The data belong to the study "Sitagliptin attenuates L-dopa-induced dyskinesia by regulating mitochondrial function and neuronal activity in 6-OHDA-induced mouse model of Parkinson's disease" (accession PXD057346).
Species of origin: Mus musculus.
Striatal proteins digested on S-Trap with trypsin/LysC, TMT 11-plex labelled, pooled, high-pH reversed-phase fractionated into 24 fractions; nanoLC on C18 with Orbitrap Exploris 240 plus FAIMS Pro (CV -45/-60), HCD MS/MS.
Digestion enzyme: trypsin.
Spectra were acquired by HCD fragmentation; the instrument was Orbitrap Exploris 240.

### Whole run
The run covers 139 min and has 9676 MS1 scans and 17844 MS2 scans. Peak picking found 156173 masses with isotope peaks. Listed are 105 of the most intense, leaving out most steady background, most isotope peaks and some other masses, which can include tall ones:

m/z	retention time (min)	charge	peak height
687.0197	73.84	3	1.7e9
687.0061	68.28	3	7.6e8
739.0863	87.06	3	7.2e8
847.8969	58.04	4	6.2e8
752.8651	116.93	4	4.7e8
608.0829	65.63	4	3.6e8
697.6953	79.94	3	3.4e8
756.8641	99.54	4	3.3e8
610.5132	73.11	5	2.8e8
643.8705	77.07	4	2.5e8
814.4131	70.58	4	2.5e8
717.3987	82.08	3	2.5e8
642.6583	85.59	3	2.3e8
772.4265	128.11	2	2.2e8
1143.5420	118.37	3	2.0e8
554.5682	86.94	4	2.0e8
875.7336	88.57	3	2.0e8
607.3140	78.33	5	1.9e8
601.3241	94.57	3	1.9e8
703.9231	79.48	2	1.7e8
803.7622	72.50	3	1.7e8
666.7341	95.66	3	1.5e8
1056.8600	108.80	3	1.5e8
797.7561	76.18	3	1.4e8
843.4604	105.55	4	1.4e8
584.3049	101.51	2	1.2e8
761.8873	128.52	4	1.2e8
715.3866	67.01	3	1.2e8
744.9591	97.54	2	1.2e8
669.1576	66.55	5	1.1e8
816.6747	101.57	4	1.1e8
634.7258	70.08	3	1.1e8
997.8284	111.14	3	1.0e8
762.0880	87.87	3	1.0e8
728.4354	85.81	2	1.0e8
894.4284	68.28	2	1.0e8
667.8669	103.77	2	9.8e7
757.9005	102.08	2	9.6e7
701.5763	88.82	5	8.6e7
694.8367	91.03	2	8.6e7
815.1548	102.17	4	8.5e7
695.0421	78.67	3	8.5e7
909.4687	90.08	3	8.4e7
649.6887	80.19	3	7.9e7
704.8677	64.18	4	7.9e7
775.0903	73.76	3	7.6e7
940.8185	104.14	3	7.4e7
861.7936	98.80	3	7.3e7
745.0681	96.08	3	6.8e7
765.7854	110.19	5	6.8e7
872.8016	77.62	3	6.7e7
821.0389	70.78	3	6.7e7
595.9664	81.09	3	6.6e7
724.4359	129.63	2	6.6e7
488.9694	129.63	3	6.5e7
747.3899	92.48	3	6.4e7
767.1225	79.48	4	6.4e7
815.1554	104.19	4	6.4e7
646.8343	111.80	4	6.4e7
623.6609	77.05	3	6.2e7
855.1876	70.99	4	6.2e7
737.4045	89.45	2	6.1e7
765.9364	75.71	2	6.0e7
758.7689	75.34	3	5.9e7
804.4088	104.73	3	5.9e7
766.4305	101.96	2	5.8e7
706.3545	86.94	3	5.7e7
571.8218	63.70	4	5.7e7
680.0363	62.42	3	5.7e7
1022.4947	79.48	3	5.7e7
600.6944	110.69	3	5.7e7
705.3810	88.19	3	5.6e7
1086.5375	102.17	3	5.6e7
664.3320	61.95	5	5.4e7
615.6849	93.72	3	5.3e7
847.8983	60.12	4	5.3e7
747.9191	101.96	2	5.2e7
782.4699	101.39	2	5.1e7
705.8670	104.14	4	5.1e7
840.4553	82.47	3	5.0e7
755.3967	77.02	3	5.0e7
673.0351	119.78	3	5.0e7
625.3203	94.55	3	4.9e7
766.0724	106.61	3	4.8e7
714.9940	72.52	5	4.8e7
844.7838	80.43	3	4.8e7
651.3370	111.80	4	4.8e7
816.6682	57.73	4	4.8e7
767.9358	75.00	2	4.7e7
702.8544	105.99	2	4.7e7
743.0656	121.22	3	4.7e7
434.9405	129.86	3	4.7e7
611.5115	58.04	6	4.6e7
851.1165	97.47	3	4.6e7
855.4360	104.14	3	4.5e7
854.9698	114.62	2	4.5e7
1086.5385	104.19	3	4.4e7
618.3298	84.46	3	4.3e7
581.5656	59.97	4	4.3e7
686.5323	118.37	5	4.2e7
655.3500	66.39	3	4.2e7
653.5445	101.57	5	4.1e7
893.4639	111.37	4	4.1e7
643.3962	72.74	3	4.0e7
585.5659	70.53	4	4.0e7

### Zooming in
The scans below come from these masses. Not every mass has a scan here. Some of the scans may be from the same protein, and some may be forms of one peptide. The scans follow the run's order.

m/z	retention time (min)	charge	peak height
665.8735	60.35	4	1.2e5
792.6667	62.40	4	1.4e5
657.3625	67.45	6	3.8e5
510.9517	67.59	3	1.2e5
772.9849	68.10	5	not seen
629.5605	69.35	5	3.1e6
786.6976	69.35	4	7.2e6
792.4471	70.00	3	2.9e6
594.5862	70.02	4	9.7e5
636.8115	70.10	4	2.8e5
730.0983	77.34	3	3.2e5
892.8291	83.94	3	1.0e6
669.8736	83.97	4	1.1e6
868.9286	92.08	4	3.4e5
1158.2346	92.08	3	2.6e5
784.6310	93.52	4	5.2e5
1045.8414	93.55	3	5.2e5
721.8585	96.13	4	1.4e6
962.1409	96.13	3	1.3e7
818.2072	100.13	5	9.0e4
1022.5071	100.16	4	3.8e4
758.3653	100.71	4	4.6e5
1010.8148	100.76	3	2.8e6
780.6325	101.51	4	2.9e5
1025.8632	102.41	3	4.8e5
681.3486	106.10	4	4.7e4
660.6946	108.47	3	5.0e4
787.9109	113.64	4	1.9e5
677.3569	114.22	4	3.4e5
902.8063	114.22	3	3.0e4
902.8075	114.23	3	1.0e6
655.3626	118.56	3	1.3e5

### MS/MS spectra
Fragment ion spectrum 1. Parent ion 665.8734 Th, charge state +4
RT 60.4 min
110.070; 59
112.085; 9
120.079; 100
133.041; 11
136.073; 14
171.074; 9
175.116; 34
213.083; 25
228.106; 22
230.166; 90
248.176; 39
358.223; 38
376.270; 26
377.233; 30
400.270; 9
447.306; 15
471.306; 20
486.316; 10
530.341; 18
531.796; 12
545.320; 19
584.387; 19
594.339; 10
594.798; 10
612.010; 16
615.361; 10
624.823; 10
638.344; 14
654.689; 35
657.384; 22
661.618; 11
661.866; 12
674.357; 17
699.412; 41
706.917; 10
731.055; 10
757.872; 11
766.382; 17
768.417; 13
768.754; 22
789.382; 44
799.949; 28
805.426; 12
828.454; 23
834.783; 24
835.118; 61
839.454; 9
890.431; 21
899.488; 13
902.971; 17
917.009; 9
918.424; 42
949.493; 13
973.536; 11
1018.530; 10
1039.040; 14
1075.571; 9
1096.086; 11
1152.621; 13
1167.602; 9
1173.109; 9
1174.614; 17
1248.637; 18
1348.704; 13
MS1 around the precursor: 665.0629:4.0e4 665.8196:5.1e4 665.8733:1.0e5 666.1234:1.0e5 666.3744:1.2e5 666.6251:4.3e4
Sequence: (tmt)-QILDEAGK(tmt)VGELC(cam)AGK(tmt)ER
Assignment confidence: 0.99
Lower-ranked matches: none close
Matched peaks: immonium R-NH3 = 112.085, immonium C(cam) = 133.041, y1 = 175.116, cleaved tag = 230.166, b1 = 358.223, b2 = 471.306, AGK(tmt) internal = 486.316, y7^2+ = 531.796, b3 = 584.387, y9^2+ = 624.823, y14^3+ = 654.689, b8^2+ = 657.384, p-NH3^4+ = 661.618, p-NH3^4+ isotope = 661.866, y10^2+ = 674.357, b4 = 699.412, b9^2+ = 706.917, y17^3+ = 768.417, y17^3+ isotope = 768.754, b11^2+ = 799.949, b5 = 828.454, b6 = 899.488, y13^2+ = 917.009, y6 = 949.493, y15^2+ = 1039.040, y9 = 1248.637

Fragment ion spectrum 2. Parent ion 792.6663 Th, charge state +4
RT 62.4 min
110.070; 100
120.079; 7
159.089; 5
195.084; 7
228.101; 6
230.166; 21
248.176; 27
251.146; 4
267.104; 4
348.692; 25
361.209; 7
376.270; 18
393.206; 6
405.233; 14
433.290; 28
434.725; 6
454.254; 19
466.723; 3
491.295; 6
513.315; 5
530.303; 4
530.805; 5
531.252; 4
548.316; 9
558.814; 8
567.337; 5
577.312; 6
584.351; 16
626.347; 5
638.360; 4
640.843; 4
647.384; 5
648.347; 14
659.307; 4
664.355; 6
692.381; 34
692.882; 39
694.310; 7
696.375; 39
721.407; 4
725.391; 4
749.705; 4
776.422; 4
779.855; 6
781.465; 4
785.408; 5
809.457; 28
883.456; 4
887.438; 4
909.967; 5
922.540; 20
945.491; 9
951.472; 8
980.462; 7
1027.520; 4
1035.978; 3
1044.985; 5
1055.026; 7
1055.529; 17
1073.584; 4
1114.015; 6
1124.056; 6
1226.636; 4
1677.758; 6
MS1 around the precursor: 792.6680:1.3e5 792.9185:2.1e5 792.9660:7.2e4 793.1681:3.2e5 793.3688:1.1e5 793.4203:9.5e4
Sequence: (tmt)-SHIEIIHGYATFADGPRPTVEVN(deam)GK(tmt)
Assignment confidence: 0.99
Lower-ranked matches: none close
Matched peaks: immonium H = 110.070, immonium F = 120.079, HG internal = 195.084, cleaved tag = 230.166, HI internal = 251.146, b4^2+ = 348.692, y1 = 376.270, b5^2+ = 405.233, y2 = 433.290, b2 = 454.254, b7^2+ = 530.303, b7^2+ isotope = 530.805, y3 = 548.316, b8^2+ = 558.814, b3 = 567.337, y4 = 647.384, y11^2+ = 692.381, y11^2+ isotope = 692.882, b4 = 696.375, y5 = 776.422, a5 = 781.465, y13^2+ = 785.408, b5 = 809.457, b6 = 922.540, y18^2+ = 1055.026, y18^2+ isotope = 1055.529, y8 = 1073.584

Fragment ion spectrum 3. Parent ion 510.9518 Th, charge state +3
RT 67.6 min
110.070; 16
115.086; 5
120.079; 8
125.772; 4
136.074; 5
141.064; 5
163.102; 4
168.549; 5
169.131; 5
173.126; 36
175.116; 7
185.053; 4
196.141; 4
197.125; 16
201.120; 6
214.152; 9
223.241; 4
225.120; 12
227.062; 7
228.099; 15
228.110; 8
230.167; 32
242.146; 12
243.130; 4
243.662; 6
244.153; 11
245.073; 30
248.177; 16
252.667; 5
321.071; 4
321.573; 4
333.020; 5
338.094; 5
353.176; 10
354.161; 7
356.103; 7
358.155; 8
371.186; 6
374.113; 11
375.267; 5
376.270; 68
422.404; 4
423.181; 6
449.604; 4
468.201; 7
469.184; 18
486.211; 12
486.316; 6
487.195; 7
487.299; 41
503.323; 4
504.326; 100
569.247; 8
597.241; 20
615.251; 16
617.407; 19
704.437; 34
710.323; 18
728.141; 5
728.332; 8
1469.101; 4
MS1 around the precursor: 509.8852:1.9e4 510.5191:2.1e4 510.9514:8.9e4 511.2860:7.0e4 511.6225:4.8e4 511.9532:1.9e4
Sequence: QLEDELVSLQK(tmt)
Assignment confidence: 0.99
Lower-ranked matches: none close
Matched peaks: SL-CO internal = 173.126, SL internal = 201.120, a2 = 214.152, b2-NH3 = 225.120, ED-H2O internal = 227.062, cleaved tag = 230.167, b2 = 242.146, LE internal = 243.130, y2-NH3^2+ = 244.153, ED internal = 245.073, y2^2+ = 252.667, b3-H2O = 353.176, b3-NH3 = 354.161, EDE-H2O internal = 356.103, LED internal = 358.155, b3 = 371.186, EDE internal = 374.113, y1 = 376.270, b4-H2O = 468.201, b4-NH3 = 469.184, b4 = 486.211, y2-H2O = 486.316, LEDE internal = 487.195, y2-NH3 = 487.299, y2 = 504.326, b5-H2O = 597.241, b5 = 615.251, y3 = 617.407, y4 = 704.437, b6-H2O = 710.323, b6 = 728.332

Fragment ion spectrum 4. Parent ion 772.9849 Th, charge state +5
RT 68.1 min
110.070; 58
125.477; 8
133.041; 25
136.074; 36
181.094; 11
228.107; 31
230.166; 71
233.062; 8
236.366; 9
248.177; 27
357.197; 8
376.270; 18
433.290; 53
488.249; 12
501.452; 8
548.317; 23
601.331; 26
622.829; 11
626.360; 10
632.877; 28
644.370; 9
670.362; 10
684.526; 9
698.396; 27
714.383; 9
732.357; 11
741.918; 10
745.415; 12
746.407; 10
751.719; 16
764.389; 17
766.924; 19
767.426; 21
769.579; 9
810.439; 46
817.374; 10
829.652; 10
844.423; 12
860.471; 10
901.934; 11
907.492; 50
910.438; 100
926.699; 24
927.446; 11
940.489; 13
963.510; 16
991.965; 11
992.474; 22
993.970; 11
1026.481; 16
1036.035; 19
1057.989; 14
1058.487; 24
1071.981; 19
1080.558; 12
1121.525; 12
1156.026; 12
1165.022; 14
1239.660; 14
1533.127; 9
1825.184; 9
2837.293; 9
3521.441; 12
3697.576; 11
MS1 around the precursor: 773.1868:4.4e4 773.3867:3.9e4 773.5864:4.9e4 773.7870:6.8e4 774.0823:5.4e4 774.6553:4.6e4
Sequence: (tmt)-EELYQNLTREQADYC(cam)VSHMK(tmt)PYVDGK(tmt)
Assignment confidence: 0.99
Lower-ranked matches: none close
Matched peaks: immonium H = 110.070, immonium C(cam) = 133.041, immonium Y = 136.074, cleaved tag = 230.166, y1 = 376.270, y2 = 433.290, b2 = 488.249, y3 = 548.317, b3 = 601.331, y7^2+ = 632.877, y8^2+ = 698.396, b4 = 764.389, y9^2+ = 766.924, y9^2+ isotope = 767.426, p-NH3^5+ = 769.579, y10^2+ = 810.439, b12-NH3^2+ = 844.423, b13-NH3^2+ = 901.934, y6 = 907.492, b13^2+ = 910.438, b14^2+ = 991.965, b14^2+ isotope = 992.474, b15^2+ = 1071.981, b16^2+ = 1121.525, b17-H2O^2+ = 1156.026, b17^2+ = 1165.022

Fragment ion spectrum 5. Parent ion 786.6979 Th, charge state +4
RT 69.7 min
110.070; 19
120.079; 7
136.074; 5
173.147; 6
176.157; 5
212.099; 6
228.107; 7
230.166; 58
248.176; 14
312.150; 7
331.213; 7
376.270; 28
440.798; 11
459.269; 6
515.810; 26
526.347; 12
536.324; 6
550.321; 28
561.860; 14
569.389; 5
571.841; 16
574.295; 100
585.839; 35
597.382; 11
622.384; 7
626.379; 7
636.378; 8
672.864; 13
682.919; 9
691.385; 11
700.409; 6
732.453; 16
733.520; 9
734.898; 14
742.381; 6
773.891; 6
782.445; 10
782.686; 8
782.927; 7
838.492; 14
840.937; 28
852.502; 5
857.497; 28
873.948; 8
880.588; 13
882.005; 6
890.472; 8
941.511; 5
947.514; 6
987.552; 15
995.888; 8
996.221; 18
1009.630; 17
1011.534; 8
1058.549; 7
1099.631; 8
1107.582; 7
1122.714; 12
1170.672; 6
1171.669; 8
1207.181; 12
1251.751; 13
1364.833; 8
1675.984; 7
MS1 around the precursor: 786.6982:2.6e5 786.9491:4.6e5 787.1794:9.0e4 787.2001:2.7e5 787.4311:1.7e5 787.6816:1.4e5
Sequence: (tmt)-TQDPAK(tmt)APNSPDVLEIEFK(tmt)K(tmt)
Assignment confidence: 0.99
Lower-ranked matches: none close
Matched peaks: immonium F = 120.079, PN internal = 212.099, cleaved tag = 230.166, PDV internal = 312.150, b1 = 331.213, y1 = 376.270, y3^2+ = 440.798, b2 = 459.269, PAK(tmt) internal = 526.347, b6^2+ = 550.321, y5^2+ = 561.860, b3 = 574.295, b7^2+ = 585.839, PAK(tmt)A internal = 597.382, y6^2+ = 626.379, y7^2+ = 682.919, b9^2+ = 691.385, y8^2+ = 732.453, y2 = 733.520, b10^2+ = 734.898, b5 = 742.381, p-NH3^4+ = 782.445, y10^2+ = 838.492, b12^2+ = 840.937, y17^3+ = 857.497, y3 = 880.588, y11^2+ = 882.005, b13^2+ = 890.472, y13^2+ = 987.552, y4 = 1009.630, b15^2+ = 1011.534, b6 = 1099.631, y5 = 1122.714, b7 = 1170.672, b7 isotope = 1171.669, y6 = 1251.751, y7 = 1364.833, y10 = 1675.984

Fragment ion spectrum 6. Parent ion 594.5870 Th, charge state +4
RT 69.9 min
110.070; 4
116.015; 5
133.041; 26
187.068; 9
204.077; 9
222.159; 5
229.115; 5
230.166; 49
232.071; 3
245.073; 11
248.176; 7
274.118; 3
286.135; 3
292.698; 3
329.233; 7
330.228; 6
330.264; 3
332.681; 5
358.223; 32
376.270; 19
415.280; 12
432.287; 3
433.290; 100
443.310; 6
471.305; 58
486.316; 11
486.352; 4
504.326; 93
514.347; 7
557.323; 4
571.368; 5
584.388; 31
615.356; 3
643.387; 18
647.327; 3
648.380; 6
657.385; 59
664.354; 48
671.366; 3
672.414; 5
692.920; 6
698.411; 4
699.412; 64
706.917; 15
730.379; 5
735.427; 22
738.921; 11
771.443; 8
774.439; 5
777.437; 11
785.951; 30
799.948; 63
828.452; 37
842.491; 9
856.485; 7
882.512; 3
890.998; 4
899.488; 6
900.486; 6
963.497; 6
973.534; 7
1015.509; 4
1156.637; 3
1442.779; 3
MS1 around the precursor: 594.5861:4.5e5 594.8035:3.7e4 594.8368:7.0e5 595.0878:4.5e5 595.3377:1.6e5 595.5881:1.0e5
Relative to scan 1, this peptide measures about 285.15 Da lighter. The peaks in common include that scan's b2, b3, b4, b5, b6, b8^2+, b9^2+ and b11^2+. Moved by the same mass, divided by the ion's charge: scan 1's y6 to 664.354 (y4 here), y9 to 963.497 (y7 here), y13^2+ to 774.439 (y11^2+ here).
Sequence: (tmt)-QILDEAGK(tmt)VGELC(cam)AGK(tmt)
Assignment confidence: 0.99
Lower-ranked matches: none close
Matched peaks: immonium C(cam) = 133.041, GE internal = 187.068, C(cam)A-CO internal = 204.077, LD internal = 229.115, cleaved tag = 230.166, C(cam)A internal = 232.071, DE internal = 245.073, LC(cam) internal = 274.118, VGE internal = 286.135, a1 = 330.228, y4^2+ = 332.681, b1 = 358.223, y1 = 376.270, y2-H2O = 415.280, y2 = 433.290, a2 = 443.310, b2 = 471.305, y3-H2O = 486.316, y3 = 504.326, GK(tmt)V internal = 514.347, GK(tmt)VG internal = 571.368, b3 = 584.388, EAGK(tmt) internal = 615.356, K(tmt)VGE internal = 643.387, y4-NH3 = 647.327, b8-H2O^2+ = 648.380, b8^2+ = 657.385, y4 = 664.354, b9-NH3^2+ = 698.411, b4 = 699.412, b9^2+ = 706.917, b10^2+ = 735.427, y10^2+ = 738.921, y11^2+ = 774.439, y5 = 777.437, b11^2+ = 799.948, b5 = 828.452, b12^2+ = 856.485, b6 = 899.488, b6 isotope = 900.486, y7 = 963.497

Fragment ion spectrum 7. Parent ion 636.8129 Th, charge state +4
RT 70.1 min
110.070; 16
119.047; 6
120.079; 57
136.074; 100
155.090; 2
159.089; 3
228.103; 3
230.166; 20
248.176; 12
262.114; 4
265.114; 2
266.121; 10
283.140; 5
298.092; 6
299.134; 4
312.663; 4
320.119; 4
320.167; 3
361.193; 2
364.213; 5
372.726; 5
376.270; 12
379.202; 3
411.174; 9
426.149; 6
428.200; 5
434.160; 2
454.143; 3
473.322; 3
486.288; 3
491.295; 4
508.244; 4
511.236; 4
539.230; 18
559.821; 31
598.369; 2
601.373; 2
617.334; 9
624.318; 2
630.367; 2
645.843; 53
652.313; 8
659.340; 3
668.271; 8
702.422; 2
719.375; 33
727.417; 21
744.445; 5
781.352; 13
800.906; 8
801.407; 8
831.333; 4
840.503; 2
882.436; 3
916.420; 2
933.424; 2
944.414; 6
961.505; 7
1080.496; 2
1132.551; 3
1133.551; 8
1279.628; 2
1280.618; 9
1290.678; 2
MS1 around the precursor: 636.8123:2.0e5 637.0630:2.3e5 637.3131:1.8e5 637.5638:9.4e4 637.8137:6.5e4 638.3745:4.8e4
Sequence: IC(cam)HQIEYYFGDFNLPRDK(tmt)
Assignment confidence: 0.99
Lower-ranked matches: none close
Matched peaks: immonium H = 110.070, immonium F = 120.079, immonium Y = 136.074, cleaved tag = 230.166, FN internal = 262.114, HQ internal = 266.121, C(cam)H internal = 298.092, FGD internal = 320.119, y4-NH3^2+ = 364.213, y4^2+ = 372.726, y1 = 376.270, HQI internal = 379.202, b3 = 411.174, C(cam)HQ internal = 426.149, GDFN internal = 434.160, y6^2+ = 486.288, y2 = 491.295, HQIE internal = 508.244, a4 = 511.236, b4 = 539.230, y7^2+ = 559.821, y8^2+ = 617.334, a5 = 624.318, y3-NH3 = 630.367, y9^2+ = 645.843, b5 = 652.313, y10^2+ = 719.375, y4-NH3 = 727.417, y4 = 744.445, b6 = 781.352, y11^2+ = 800.906, y11^2+ isotope = 801.407, y5-NH3 = 840.503, y12^2+ = 882.436, a7 = 916.420, b7 = 944.414, y9 = 1290.678

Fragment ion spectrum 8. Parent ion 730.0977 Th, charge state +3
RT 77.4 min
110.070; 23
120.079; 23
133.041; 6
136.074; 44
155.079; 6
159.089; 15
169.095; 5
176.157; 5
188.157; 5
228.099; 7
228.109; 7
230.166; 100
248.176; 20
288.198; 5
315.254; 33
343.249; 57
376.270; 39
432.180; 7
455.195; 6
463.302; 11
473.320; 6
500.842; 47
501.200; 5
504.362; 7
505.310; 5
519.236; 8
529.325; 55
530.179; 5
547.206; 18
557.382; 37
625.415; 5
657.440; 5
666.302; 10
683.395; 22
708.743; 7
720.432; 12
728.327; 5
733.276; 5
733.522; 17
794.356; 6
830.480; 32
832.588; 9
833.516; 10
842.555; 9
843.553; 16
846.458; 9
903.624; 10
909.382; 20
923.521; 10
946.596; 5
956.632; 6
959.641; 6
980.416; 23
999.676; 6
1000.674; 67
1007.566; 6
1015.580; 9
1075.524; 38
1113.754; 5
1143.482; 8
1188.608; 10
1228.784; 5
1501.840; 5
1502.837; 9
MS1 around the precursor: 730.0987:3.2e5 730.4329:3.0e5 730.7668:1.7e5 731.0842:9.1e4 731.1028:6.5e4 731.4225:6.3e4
Sequence: (tmt)-IWPGYNDLPAVK(tmt)K(tmt)
Assignment confidence: 0.99
Lower-ranked matches: none close
Matched peaks: immonium Y = 136.074, PG internal = 155.079, immonium W = 159.089, PA internal = 169.095, cleaved tag = 230.166, a1 = 315.254, b1 = 343.249, y1 = 376.270, PGYN internal = 432.180, y5^2+ = 500.842, b2 = 529.325, PGYND internal = 547.206, y6^2+ = 557.382, PAVK(tmt) internal = 625.415, b4 = 683.395, y2 = 733.522, y11^2+ = 830.480, y3 = 832.588, b5 = 846.458, y4 = 903.624, y12^2+ = 923.521, y5 = 1000.674, b7 = 1075.524, y6 = 1113.754, b8 = 1188.608, y7 = 1228.784

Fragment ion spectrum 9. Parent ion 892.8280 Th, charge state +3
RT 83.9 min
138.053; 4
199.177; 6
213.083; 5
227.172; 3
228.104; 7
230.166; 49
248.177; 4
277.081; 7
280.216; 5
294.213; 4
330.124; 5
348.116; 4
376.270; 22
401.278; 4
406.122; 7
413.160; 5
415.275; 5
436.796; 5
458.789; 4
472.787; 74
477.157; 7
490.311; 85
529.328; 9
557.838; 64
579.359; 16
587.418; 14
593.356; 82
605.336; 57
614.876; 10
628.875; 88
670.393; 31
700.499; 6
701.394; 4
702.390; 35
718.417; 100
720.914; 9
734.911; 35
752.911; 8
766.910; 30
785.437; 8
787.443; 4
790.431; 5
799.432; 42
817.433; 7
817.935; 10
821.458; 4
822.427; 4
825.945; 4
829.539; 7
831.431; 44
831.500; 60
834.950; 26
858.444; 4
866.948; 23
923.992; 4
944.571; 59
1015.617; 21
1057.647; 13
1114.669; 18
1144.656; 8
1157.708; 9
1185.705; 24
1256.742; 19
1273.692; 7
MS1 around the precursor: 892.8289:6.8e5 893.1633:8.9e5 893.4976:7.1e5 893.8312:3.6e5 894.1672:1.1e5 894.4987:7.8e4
Sequence: (tmt)-K(tmt)IEDLGAAM(ox)EEALILDNK(tmt)
Assignment confidence: 0.99
Lower-ranked matches: none close
Matched peaks: LI-CO internal = 199.177, LI internal = 227.172, cleaved tag = 230.166, M(ox)E internal = 277.081, b1^2+ = 294.213, EEA internal = 330.124, AM(ox)E internal = 348.116, y1 = 376.270, M(ox)EE internal = 406.122, b3^2+ = 415.275, b4^2+ = 472.787, AM(ox)EE internal = 477.157, y2 = 490.311, b5^2+ = 529.328, b6^2+ = 557.838, b1 = 587.418, b7^2+ = 593.356, y3 = 605.336, b8^2+ = 628.875, b2 = 700.499, y4-NH3 = 701.394, b9^2+ = 702.390, y4 = 718.417, b10^2+ = 766.910, b11-H2O^2+ = 822.427, b3 = 829.539, b11^2+ = 831.431, y5 = 831.500, b12^2+ = 866.948, b4 = 944.571, y7 = 1015.617, b5 = 1057.647, b6 = 1114.669, y8 = 1144.656, a7 = 1157.708, b7 = 1185.705, b8 = 1256.742, y9 = 1273.692

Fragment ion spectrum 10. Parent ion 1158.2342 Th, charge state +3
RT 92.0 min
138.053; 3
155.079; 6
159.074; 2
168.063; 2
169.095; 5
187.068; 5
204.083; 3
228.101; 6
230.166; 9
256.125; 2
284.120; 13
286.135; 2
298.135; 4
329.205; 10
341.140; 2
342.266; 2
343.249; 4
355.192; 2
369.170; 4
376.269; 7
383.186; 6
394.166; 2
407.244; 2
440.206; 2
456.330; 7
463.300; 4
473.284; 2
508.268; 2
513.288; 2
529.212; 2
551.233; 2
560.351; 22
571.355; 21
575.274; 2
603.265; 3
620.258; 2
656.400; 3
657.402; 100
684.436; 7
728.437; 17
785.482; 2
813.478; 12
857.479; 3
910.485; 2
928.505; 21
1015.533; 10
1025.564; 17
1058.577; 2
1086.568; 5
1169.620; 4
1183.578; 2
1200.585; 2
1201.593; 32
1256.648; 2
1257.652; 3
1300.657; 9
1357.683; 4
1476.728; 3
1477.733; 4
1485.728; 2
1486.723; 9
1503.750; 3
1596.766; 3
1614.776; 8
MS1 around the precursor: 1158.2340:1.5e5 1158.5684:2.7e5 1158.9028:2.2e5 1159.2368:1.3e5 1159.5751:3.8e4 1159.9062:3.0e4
Sequence: (tmt)-LIDLEDSADVGEQPGEVGYSGSPAEAPPSK(tmt)
Assignment confidence: 0.99
Lower-ranked matches: none close
Matched peaks: PG internal = 155.079, SA internal = 159.074, PA internal = 169.095, AD internal = 187.068, cleaved tag = 230.166, SPA internal = 256.125, PGE internal = 284.120, ADV internal = 286.135, PAE internal = 298.135, y4^2+ = 329.205, b1 = 343.249, PAEA internal = 369.170, y1 = 376.269, PGEV internal = 383.186, PGEVG internal = 440.206, b2 = 456.330, y2 = 463.300, y8^2+ = 513.288, y3 = 560.351, b3 = 571.355, PGEVGY internal = 603.265, y4 = 657.402, b4 = 684.436, y5 = 728.437, a5 = 785.482, b5 = 813.478, y6 = 857.479, b6-H2O = 910.485, b6 = 928.505, b7 = 1015.533, y8 = 1025.564, a8 = 1058.577, b8 = 1086.568, y10 = 1169.620, b9-H2O = 1183.578, b9 = 1201.593, y11 = 1256.648, y11 isotope = 1257.652, b10 = 1300.657, b11 = 1357.683, y13 = 1476.728, y13 isotope = 1477.733, b12 = 1486.723, b13-H2O = 1596.766, b13 = 1614.776

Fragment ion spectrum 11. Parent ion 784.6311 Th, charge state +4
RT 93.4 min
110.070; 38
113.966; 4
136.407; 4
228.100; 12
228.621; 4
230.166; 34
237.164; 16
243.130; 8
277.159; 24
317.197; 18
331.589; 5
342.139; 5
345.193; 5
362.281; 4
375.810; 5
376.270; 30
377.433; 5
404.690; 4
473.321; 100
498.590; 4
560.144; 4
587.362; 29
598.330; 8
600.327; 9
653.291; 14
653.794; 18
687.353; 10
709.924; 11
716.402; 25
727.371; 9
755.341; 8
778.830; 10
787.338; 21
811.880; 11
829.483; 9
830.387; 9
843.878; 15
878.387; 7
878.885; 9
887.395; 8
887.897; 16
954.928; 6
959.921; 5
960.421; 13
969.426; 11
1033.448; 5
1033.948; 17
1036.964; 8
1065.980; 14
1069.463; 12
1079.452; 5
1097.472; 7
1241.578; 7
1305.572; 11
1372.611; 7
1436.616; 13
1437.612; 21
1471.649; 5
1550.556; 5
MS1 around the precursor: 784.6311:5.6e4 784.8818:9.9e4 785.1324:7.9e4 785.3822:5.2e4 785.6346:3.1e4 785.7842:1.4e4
Sequence: (tmt)-SPWSM(ox)DENLMHISYEAGILENPK(tmt)
Assignment confidence: 0.98
Lower-ranked matches: none close
Matched peaks: immonium H = 110.070, cleaved tag = 230.166, y2^2+ = 237.164, LE internal = 243.130, b1 = 317.197, y1 = 376.270, y2 = 473.321, y3 = 587.362, b3 = 600.327, b4 = 687.353, y4 = 716.402, b11-NH3^2+ = 778.830, b11^2+ = 787.338, y5 = 829.483, b12^2+ = 843.878, b13-H2O^2+ = 878.387, b13-NH3^2+ = 878.885, b13^2+ = 887.395, b13^2+ isotope = 887.897, b14-H2O^2+ = 959.921, b14-NH3^2+ = 960.421, b15^2+ = 1033.448, b17^2+ = 1097.472, b9-CH4SO = 1241.578, b9 = 1305.572, b10-CH4SO = 1372.611, b10 = 1436.616, b10 isotope = 1437.612

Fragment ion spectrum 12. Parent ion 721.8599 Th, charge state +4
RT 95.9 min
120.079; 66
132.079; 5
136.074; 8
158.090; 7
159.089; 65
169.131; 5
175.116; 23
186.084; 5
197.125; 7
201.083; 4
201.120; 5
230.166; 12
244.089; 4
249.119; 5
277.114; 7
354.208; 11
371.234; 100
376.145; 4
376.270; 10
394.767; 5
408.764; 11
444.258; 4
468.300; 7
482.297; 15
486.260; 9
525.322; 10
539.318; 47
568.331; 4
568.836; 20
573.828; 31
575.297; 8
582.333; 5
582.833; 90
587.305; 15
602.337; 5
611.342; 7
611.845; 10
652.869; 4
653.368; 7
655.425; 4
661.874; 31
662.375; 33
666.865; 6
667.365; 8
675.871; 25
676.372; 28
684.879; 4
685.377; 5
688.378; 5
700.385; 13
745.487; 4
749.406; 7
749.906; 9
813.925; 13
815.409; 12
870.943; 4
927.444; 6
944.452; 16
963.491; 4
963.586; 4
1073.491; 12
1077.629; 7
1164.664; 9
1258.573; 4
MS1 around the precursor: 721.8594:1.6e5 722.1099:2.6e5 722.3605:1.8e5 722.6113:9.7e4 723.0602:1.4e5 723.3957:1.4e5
Sequence: (tmt)-K(tmt)ASAFNSWFENAEEDLTDPVR
Assignment confidence: 0.99
Lower-ranked matches: none close
Matched peaks: immonium F = 120.079, y1-NH3 = 158.090, immonium W = 159.089, PV-CO internal = 169.131, y1 = 175.116, NA internal = 186.084, PV internal = 197.125, AE internal = 201.083, cleaved tag = 230.166, EN internal = 244.089, FE-CO internal = 249.119, FE internal = 277.114, y3-NH3 = 354.208, y3 = 371.234, b4^2+ = 408.764, b5^2+ = 482.297, y4 = 486.260, b6^2+ = 539.318, b7-H2O^2+ = 573.828, b7^2+ = 582.833, y5 = 587.305, b8-H2O^2+ = 666.865, b8-H2O^2+ isotope = 667.365, b8^2+ = 675.871, b8^2+ isotope = 676.372, y6 = 700.385, b3 = 745.487, b9^2+ = 749.406, b9^2+ isotope = 749.906, b10^2+ = 813.925, y7 = 815.409, b11^2+ = 870.943, y8 = 944.452, b5 = 963.586, y9 = 1073.491, b6 = 1077.629, b7 = 1164.664, y11 = 1258.573

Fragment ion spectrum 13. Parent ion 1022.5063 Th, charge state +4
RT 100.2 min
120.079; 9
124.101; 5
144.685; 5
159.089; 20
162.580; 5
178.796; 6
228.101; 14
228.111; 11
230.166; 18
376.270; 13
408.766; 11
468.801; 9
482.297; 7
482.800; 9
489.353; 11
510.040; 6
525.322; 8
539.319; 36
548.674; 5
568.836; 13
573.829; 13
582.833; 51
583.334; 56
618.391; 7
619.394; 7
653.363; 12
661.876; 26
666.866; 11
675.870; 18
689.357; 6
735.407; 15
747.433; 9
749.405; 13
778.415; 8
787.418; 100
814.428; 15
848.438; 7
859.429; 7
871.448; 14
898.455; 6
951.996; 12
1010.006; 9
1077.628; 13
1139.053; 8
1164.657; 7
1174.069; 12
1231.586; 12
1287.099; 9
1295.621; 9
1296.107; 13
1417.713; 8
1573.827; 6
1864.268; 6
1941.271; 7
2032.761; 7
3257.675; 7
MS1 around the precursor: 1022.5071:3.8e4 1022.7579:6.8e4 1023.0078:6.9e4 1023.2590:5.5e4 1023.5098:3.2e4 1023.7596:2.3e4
Compared with scan 12, this peptide measures about 1202.59 Da heavier. Shared peaks include that scan's b4^2+, b5^2+, b6, b6^2+, b7, b7^2+, b8^2+ and b9^2+. Shifted by that mass: that scan's y3 to 1573.827 (y11 here).
Sequence: (tmt)-K(tmt)ASAFNSWFENAEEDLTDPVRC(cam)NSLEEIK(tmt)
Assignment confidence: 0.90
Lower-ranked matches: none close
Matched peaks: immonium F = 120.079, immonium W = 159.089, cleaved tag = 230.166, y1 = 376.270, b4^2+ = 408.766, b5^2+ = 482.297, y2 = 489.353, b6^2+ = 539.319, b7-H2O^2+ = 573.829, b7^2+ = 582.833, b7^2+ isotope = 583.334, y3 = 618.391, b8-H2O^2+ = 666.866, b8^2+ = 675.870, y9^2+ = 689.357, y4 = 747.433, b9^2+ = 749.405, y11-H2O^2+ = 778.415, y11^2+ = 787.418, y14^2+ = 951.996, b6 = 1077.628, b7 = 1164.657, y18^2+ = 1174.069, y20-NH3^2+ = 1287.099, y20^2+ = 1295.621, y11 = 1573.827

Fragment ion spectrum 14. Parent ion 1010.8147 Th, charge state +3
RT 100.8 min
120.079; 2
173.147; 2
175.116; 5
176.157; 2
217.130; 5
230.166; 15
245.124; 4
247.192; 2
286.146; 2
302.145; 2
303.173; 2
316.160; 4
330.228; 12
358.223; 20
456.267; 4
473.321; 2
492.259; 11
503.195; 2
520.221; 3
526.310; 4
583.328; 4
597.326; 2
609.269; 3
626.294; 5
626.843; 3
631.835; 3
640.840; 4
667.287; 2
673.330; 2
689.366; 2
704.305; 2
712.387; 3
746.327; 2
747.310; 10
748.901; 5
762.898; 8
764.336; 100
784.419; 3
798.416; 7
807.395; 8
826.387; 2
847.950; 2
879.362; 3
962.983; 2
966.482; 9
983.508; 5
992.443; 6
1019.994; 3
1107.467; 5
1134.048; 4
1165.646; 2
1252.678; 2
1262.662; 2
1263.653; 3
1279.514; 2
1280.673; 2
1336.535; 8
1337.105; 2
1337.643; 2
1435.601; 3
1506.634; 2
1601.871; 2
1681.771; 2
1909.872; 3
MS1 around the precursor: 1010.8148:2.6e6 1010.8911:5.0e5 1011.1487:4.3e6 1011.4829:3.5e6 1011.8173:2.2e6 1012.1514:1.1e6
Sequence: (tmt)-QPAWRDPLSPFAVGGDDLDPFGC(cam)QR
Assignment confidence: 0.99
Lower-ranked matches: none close
Matched peaks: immonium F = 120.079, y1 = 175.116, PF-CO internal = 217.130, cleaved tag = 230.166, PF internal = 245.124, y2-NH3 = 286.146, PFG internal = 302.145, y2 = 303.173, PFA internal = 316.160, a1 = 330.228, b1 = 358.223, b6^2+ = 492.259, y4-NH3 = 503.195, y4 = 520.221, b3 = 526.310, b8^2+ = 597.326, PAWRD internal = 626.294, b9-H2O^2+ = 631.835, b9^2+ = 640.840, y5 = 667.287, b10^2+ = 689.366, b4 = 712.387, y6-NH3 = 747.310, b11^2+ = 762.898, y6 = 764.336, b12^2+ = 798.416, b13^2+ = 847.950, y7 = 879.362, b6-NH3 = 966.482, b6 = 983.508, y8 = 992.443, b17^2+ = 1019.994, y9 = 1107.467, b19^2+ = 1134.048, a9 = 1252.678, b9-H2O = 1262.662, b9-NH3 = 1263.653, y11 = 1279.514, b9 = 1280.673, y12 = 1336.535, y24^2+ = 1337.105, y13 = 1435.601, y14 = 1506.634

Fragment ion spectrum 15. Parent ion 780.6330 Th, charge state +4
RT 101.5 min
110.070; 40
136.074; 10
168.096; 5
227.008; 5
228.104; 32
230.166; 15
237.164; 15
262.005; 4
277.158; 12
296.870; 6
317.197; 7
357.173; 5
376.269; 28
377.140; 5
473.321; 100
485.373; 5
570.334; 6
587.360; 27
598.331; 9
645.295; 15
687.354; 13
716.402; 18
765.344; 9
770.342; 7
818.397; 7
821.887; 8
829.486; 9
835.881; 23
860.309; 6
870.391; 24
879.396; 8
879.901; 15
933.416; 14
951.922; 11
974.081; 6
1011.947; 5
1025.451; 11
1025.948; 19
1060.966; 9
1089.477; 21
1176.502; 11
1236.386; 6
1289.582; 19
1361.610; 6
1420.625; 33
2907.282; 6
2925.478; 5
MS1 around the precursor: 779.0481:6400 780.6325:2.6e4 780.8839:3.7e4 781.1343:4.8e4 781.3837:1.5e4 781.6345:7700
Against scan 11, this peptide measures about 15.99 Da lighter. Recurring here: that scan's b1, b4, y1, y2, y2^2+, y3, y4 and y5. Shifted by that mass, divided by the ion's charge: that scan's b9 to 1289.582, b10 to 1420.625, b12^2+ to 835.881, b13^2+ to 879.396, b15^2+ to 1025.451.
Sequence: (tmt)-SPWSMDENLMHISYEAGILENPK(tmt)
Assignment confidence: 0.99
Lower-ranked matches: none close
Matched peaks: immonium H = 110.070, immonium Y = 136.074, cleaved tag = 230.166, y2^2+ = 237.164, b1 = 317.197, ENL internal = 357.173, y1 = 376.269, y2 = 473.321, y3-NH3 = 570.334, y3 = 587.360, b4 = 687.354, y4 = 716.402, b11-H2O^2+ = 770.342, b5 = 818.397, y5 = 829.486, b12^2+ = 835.881, b13-H2O^2+ = 870.391, b13^2+ = 879.396, b13^2+ isotope = 879.901, b6 = 933.416, b14-H2O^2+ = 951.922, b15^2+ = 1025.451, b15^2+ isotope = 1025.948, b16^2+ = 1060.966, b17^2+ = 1089.477, b8 = 1176.502, b9 = 1289.582, b10 = 1420.625

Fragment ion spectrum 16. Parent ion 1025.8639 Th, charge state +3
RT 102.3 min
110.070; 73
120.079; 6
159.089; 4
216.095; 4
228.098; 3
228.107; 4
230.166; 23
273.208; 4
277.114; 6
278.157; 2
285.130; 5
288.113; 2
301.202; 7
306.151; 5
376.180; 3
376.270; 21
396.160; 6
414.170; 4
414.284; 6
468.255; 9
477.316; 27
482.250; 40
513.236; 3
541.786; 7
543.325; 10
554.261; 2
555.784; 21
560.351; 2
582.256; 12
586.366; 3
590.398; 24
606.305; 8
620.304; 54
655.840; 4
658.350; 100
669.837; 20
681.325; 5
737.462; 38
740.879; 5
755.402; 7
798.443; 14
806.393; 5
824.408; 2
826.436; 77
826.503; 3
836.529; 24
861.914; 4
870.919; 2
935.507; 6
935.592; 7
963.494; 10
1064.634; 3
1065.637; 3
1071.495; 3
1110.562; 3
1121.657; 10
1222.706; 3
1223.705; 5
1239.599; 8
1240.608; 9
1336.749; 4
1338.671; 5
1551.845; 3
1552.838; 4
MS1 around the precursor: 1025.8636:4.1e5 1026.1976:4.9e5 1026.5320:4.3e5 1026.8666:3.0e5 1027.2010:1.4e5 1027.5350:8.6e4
Sequence: (tmt)-ALEDPAHFEVWSQNTGEVVFLTK(tmt)
Assignment confidence: 0.99
Lower-ranked matches: none close
Matched peaks: immonium H = 110.070, immonium F = 120.079, immonium W = 159.089, SQ internal = 216.095, cleaved tag = 230.166, a1 = 273.208, FE internal = 277.114, HF internal = 285.130, TGE internal = 288.113, b1 = 301.202, PAH internal = 306.151, FEV internal = 376.180, y1 = 376.270, HFE-H2O internal = 396.160, HFE internal = 414.170, b2 = 414.284, y2 = 477.316, b7^2+ = 482.250, HFEV internal = 513.236, b3 = 543.325, b8^2+ = 555.784, PAHFE internal = 582.256, y3 = 590.398, b9^2+ = 620.304, b4 = 658.350, b10^2+ = 669.837, PAHFEV internal = 681.325, y4 = 737.462, b5 = 755.402, a6 = 798.443, b12^2+ = 806.393, b6 = 826.436, y5 = 836.529, b13-NH3^2+ = 861.914, y6 = 935.592, b7 = 963.494, y7 = 1064.634, y7 isotope = 1065.637, b8 = 1110.562, y8 = 1121.657, y9 = 1222.706, b9 = 1239.599, b9 isotope = 1240.608, y10 = 1336.749, b10 = 1338.671, y12 = 1551.845, y12 isotope = 1552.838

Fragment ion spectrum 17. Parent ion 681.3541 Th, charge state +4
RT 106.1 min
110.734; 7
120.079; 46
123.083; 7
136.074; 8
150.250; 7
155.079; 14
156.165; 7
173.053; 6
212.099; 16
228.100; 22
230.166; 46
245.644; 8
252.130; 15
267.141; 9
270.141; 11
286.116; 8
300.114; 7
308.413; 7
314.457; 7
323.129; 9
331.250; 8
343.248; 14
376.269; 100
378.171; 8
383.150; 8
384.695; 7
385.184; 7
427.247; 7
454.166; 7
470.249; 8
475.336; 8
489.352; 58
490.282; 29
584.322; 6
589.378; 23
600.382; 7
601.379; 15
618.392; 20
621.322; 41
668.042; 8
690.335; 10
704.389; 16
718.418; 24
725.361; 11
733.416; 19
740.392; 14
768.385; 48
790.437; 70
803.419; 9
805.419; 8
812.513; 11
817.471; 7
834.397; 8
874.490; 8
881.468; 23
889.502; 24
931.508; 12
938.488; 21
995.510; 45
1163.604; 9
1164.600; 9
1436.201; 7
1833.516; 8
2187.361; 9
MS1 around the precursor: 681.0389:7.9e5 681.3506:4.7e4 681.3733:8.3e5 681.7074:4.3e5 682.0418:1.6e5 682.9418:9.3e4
Sequence: (tmt)-IM(ox)MFIGGPATQGPGMVVGDELK(tmt)
Assignment confidence: 0.98
Lower-ranked matches: none close
Matched peaks: immonium F = 120.079, GP internal = 155.079, GD internal = 173.053, GGP internal = 212.099, cleaved tag = 230.166, PAT-H2O internal = 252.130, PAT internal = 270.141, PGM internal = 286.116, b1 = 343.248, y1 = 376.269, PGMV internal = 385.184, y2 = 489.352, b2 = 490.282, y3-H2O = 600.382, y3 = 618.392, b3 = 621.322, b4-CH4SO = 704.389, y4 = 733.416, a4 = 740.392, b4 = 768.385, y5 = 790.437, b5-CH4SO = 817.471, b6-CH4SO = 874.490, b5 = 881.468, y6 = 889.502, b7-CH4SO = 931.508, b6 = 938.488, b7 = 995.510, b9 = 1163.604, b9 isotope = 1164.600

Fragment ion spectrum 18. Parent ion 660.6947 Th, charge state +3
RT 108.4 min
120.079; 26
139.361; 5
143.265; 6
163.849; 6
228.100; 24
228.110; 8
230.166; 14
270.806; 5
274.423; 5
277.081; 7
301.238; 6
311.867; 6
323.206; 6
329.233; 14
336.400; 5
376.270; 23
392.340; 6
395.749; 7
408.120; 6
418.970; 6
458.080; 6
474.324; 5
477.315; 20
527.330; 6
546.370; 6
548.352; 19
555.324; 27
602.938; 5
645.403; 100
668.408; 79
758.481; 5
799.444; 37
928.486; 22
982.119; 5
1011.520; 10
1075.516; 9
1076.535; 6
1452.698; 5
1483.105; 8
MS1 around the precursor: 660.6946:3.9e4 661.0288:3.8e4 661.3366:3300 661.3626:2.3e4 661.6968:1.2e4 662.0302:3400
Sequence: (tmt)-VPELMEM(ox)FLPATK(tmt)
Assignment confidence: 0.99
Lower-ranked matches: none close
Matched peaks: immonium F = 120.079, cleaved tag = 230.166, EM(ox) internal = 277.081, a1 = 301.238, y4^2+ = 323.206, b1 = 329.233, y1 = 376.270, MEM(ox) internal = 408.120, y2 = 477.315, a3 = 527.330, y3 = 548.352, b3 = 555.324, y4 = 645.403, b4 = 668.408, y5 = 758.481, b5 = 799.444, b6 = 928.486, b7-CH4SO = 1011.520, b7 = 1075.516

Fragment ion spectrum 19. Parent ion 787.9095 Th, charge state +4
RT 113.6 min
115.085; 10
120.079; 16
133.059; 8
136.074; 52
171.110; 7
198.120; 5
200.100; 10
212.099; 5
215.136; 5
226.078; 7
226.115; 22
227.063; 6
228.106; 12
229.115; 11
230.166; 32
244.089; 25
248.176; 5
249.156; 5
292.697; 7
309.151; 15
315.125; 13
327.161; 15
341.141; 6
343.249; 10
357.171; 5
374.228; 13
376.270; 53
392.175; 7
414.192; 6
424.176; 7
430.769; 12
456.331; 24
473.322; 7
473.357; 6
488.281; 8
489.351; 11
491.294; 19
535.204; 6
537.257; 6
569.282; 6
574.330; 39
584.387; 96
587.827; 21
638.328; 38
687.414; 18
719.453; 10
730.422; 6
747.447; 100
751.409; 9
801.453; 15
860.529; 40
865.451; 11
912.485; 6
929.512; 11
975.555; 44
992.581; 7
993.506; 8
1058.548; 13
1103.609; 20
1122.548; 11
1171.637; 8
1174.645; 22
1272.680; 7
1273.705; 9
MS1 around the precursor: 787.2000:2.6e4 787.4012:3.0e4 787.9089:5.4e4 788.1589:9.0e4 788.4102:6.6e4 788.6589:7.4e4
Sequence: (tmt)-LLQYLDQAVAQDPQTLEQNIM(ox)DK(tmt)
Assignment confidence: 0.99
Lower-ranked matches: none close
Matched peaks: immonium Y = 136.074, AV internal = 171.110, PQ-CO internal = 198.120, QA internal = 200.100, TL internal = 215.136, PQ internal = 226.115, LD internal = 229.115, cleaved tag = 230.166, DQ internal = 244.089, PQT-H2O internal = 309.151, DQA internal = 315.125, PQT internal = 327.161, QDP internal = 341.141, b1 = 343.249, LDQ internal = 357.171, y1 = 376.270, YLD internal = 392.175, DQAV internal = 414.192, b2 = 456.331, y2 = 491.294, PQTLE internal = 569.282, y3-CH4SO = 574.330, b3 = 584.387, y3 = 638.328, y4-CH4SO = 687.414, a4 = 719.453, b4-NH3 = 730.422, b4 = 747.447, y4 = 751.409, y5-CH4SO = 801.453, b5 = 860.529, y5 = 865.451, y6-CH4SO = 929.512, b6 = 975.555, y6 = 993.506, y7-CH4SO = 1058.548, b7 = 1103.609, y7 = 1122.548, y8-CH4SO = 1171.637, b8 = 1174.645, y9-CH4SO = 1272.680, b9 = 1273.705

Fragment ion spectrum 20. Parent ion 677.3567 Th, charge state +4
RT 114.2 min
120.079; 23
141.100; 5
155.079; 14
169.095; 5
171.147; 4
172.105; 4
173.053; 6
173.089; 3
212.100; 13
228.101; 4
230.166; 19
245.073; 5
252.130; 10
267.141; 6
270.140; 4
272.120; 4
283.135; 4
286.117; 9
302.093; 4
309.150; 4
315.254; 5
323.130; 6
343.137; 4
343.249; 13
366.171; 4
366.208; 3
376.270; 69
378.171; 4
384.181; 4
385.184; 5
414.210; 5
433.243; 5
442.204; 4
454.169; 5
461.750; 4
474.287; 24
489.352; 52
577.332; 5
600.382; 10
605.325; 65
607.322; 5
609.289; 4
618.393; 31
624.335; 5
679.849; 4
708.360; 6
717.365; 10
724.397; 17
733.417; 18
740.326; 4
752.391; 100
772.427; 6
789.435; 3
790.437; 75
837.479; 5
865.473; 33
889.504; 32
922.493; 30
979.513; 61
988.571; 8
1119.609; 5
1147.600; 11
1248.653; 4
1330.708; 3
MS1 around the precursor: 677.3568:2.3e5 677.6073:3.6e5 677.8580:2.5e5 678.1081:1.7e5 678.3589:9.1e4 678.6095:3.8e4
Against scan 17, the neutral mass is about 15.99 Da lighter. Recurring here: scan 17's b1, y1, y2, y3, y4, y5 and y6. Moved by the same mass: scan 17's b2 to 474.287, b3 to 605.325, b4 to 752.391, b5 to 865.473, b6 to 922.493.
Sequence: (tmt)-IMMFIGGPATQGPGMVVGDELK(tmt)
Assignment confidence: 0.99
Lower-ranked matches: none close
Matched peaks: immonium F = 120.079, PA-CO internal = 141.100, GP internal = 155.079, PA internal = 169.095, GD internal = 173.053, AT internal = 173.089, GGP internal = 212.100, cleaved tag = 230.166, DE internal = 245.073, PAT-H2O internal = 252.130, PAT internal = 270.140, VGD internal = 272.120, QGP internal = 283.135, PGM internal = 286.117, GDE internal = 302.093, a1 = 315.254, GPGM internal = 343.137, b1 = 343.249, y1 = 376.270, TQGP internal = 384.181, PGMV internal = 385.184, b2 = 474.287, y2 = 489.352, a3 = 577.332, y3-H2O = 600.382, b3 = 605.325, y3 = 618.393, a4 = 724.397, y4 = 733.417, b4 = 752.391, y5-H2O = 772.427, y5 = 790.437, a5 = 837.479, b5 = 865.473, y6 = 889.504, b6 = 922.493, b7 = 979.513, y7 = 988.571, y8 = 1119.609, b9 = 1147.600, b10 = 1248.653, y11 = 1330.708

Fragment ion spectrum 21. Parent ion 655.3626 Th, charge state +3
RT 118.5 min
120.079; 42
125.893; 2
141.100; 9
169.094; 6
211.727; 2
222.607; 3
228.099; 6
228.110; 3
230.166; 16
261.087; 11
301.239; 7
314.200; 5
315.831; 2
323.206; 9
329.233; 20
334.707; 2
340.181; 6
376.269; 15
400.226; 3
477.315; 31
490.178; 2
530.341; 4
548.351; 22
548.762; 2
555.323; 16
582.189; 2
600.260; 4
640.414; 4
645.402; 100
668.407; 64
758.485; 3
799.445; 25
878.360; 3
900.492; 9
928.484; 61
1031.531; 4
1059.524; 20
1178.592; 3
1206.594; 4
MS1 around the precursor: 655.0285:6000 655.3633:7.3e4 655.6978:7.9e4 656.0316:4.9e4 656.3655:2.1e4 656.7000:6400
Against scan 18, this peptide measures about 16.00 Da lighter. The peaks in common include that scan's b5, b6, y1, y2, y3, y4, y4^2+ and y5. Moved by the same mass: scan 18's b7 to 1059.524.
Sequence: (tmt)-VPELMEMFLPATK(tmt)
Assignment confidence: 0.99
Lower-ranked matches: none close
Matched peaks: immonium F = 120.079, PA-CO internal = 141.100, PA internal = 169.094, cleaved tag = 230.166, ME internal = 261.087, a1 = 301.239, y4-H2O^2+ = 314.200, y4^2+ = 323.206, b1 = 329.233, PEL internal = 340.181, y1 = 376.269, y2 = 477.315, y3-H2O = 530.341, y3 = 548.351, b3 = 555.323, PELME internal = 600.260, a4 = 640.414, y4 = 645.402, b4 = 668.407, y5 = 758.485, b5 = 799.445, a6 = 900.492, b6 = 928.484, a7 = 1031.531, b7 = 1059.524, a8 = 1178.592, b8 = 1206.594

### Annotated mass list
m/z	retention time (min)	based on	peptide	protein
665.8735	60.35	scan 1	(tmt)-QILDEAGK(tmt)VGELC(cam)AGK(tmt)ER	Vcl
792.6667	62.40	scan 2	(tmt)-SHIEIIHGYATFADGPRPTVEVN(deam)GK(tmt)	Gsr
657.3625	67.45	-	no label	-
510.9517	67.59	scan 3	QLEDELVSLQK(tmt)	Tpm1
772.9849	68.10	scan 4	(tmt)-EELYQNLTREQADYC(cam)VSHMK(tmt)PYVDGK(tmt)	Sptan1
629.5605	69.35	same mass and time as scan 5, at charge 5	(tmt)-TQDPAK(tmt)APNSPDVLEIEFK(tmt)K(tmt)	Ass1
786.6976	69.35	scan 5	(tmt)-TQDPAK(tmt)APNSPDVLEIEFK(tmt)K(tmt)	Ass1
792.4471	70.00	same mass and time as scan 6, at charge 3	(tmt)-QILDEAGK(tmt)VGELC(cam)AGK(tmt)	Vcl
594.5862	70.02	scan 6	(tmt)-QILDEAGK(tmt)VGELC(cam)AGK(tmt)	Vcl
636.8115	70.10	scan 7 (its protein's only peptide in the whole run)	IC(cam)HQIEYYFGDFNLPRDK(tmt)	Ssb (rests on one peptide)
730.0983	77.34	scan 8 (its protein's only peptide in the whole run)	(tmt)-IWPGYNDLPAVK(tmt)K(tmt)	Cdk11b (rests on one peptide)
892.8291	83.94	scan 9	(tmt)-K(tmt)IEDLGAAM(ox)EEALILDNK(tmt)	Sptan1
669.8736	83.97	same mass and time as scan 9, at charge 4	(tmt)-K(tmt)IEDLGAAM(ox)EEALILDNK(tmt)	Sptan1
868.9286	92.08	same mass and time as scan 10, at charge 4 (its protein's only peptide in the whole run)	(tmt)-LIDLEDSADVGEQPGEVGYSGSPAEAPPSK(tmt)	Reps1 (rests on one peptide)
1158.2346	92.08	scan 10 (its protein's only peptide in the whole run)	(tmt)-LIDLEDSADVGEQPGEVGYSGSPAEAPPSK(tmt)	Reps1 (rests on one peptide)
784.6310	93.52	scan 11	(tmt)-SPWSM(ox)DENLMHISYEAGILENPK(tmt)	Ass1
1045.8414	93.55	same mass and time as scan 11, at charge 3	(tmt)-SPWSM(ox)DENLMHISYEAGILENPK(tmt)	Ass1
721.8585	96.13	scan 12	(tmt)-K(tmt)ASAFNSWFENAEEDLTDPVR	Sptan1
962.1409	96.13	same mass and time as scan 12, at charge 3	(tmt)-K(tmt)ASAFNSWFENAEEDLTDPVR	Sptan1
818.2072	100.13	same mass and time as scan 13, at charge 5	(tmt)-K(tmt)ASAFNSWFENAEEDLTDPVRC(cam)NSLEEIK(tmt)	Sptan1
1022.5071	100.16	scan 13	(tmt)-K(tmt)ASAFNSWFENAEEDLTDPVRC(cam)NSLEEIK(tmt)	Sptan1
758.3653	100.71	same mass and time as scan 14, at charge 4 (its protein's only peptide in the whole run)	(tmt)-QPAWRDPLSPFAVGGDDLDPFGC(cam)QR	Psmf1 (rests on one peptide)
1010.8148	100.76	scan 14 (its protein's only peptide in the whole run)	(tmt)-QPAWRDPLSPFAVGGDDLDPFGC(cam)QR	Psmf1 (rests on one peptide)
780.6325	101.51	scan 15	(tmt)-SPWSMDENLMHISYEAGILENPK(tmt)	Ass1
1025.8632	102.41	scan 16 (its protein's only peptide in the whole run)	(tmt)-ALEDPAHFEVWSQNTGEVVFLTK(tmt)	Pars2 (rests on one peptide)
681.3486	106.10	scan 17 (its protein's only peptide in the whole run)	(tmt)-IM(ox)MFIGGPATQGPGMVVGDELK(tmt)	Sec23a (rests on one peptide)
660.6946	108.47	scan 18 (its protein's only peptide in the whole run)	(tmt)-VPELMEM(ox)FLPATK(tmt)	Ap1g1 (rests on one peptide)
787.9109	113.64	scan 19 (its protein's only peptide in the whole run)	(tmt)-LLQYLDQAVAQDPQTLEQNIM(ox)DK(tmt)	Ints1 (rests on one peptide)
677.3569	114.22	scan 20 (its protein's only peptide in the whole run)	(tmt)-IMMFIGGPATQGPGMVVGDELK(tmt)	Sec23a (rests on one peptide)
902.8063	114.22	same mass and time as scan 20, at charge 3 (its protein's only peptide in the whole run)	(tmt)-IMMFIGGPATQGPGMVVGDELK(tmt)	Sec23a (rests on one peptide)
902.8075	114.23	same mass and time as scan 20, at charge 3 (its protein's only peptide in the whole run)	(tmt)-IMMFIGGPATQGPGMVVGDELK(tmt)	Sec23a (rests on one peptide)
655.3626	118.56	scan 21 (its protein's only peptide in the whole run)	(tmt)-VPELMEMFLPATK(tmt)	Ap1g1 (rests on one peptide)

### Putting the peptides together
- Scans 1 and 6: 2 peptides of Vinculin (Vcl, Q64727). These scans cover residues 301-318 of its 1066 residues.
- Scans 4, 9, 12 and 13: 4 peptides of Spectrin alpha chain, non-erythrocytic 1 (Sptan1, P16546). These scans cover residues 2099-2127, 2264-2281 and 2427-2452 of its 2472 residues.
- Scans 5, 11 and 15: 2 peptides of Argininosuccinate synthase (Ass1, P16460). These scans cover residues 177-199 and 210-229 of its 412 residues.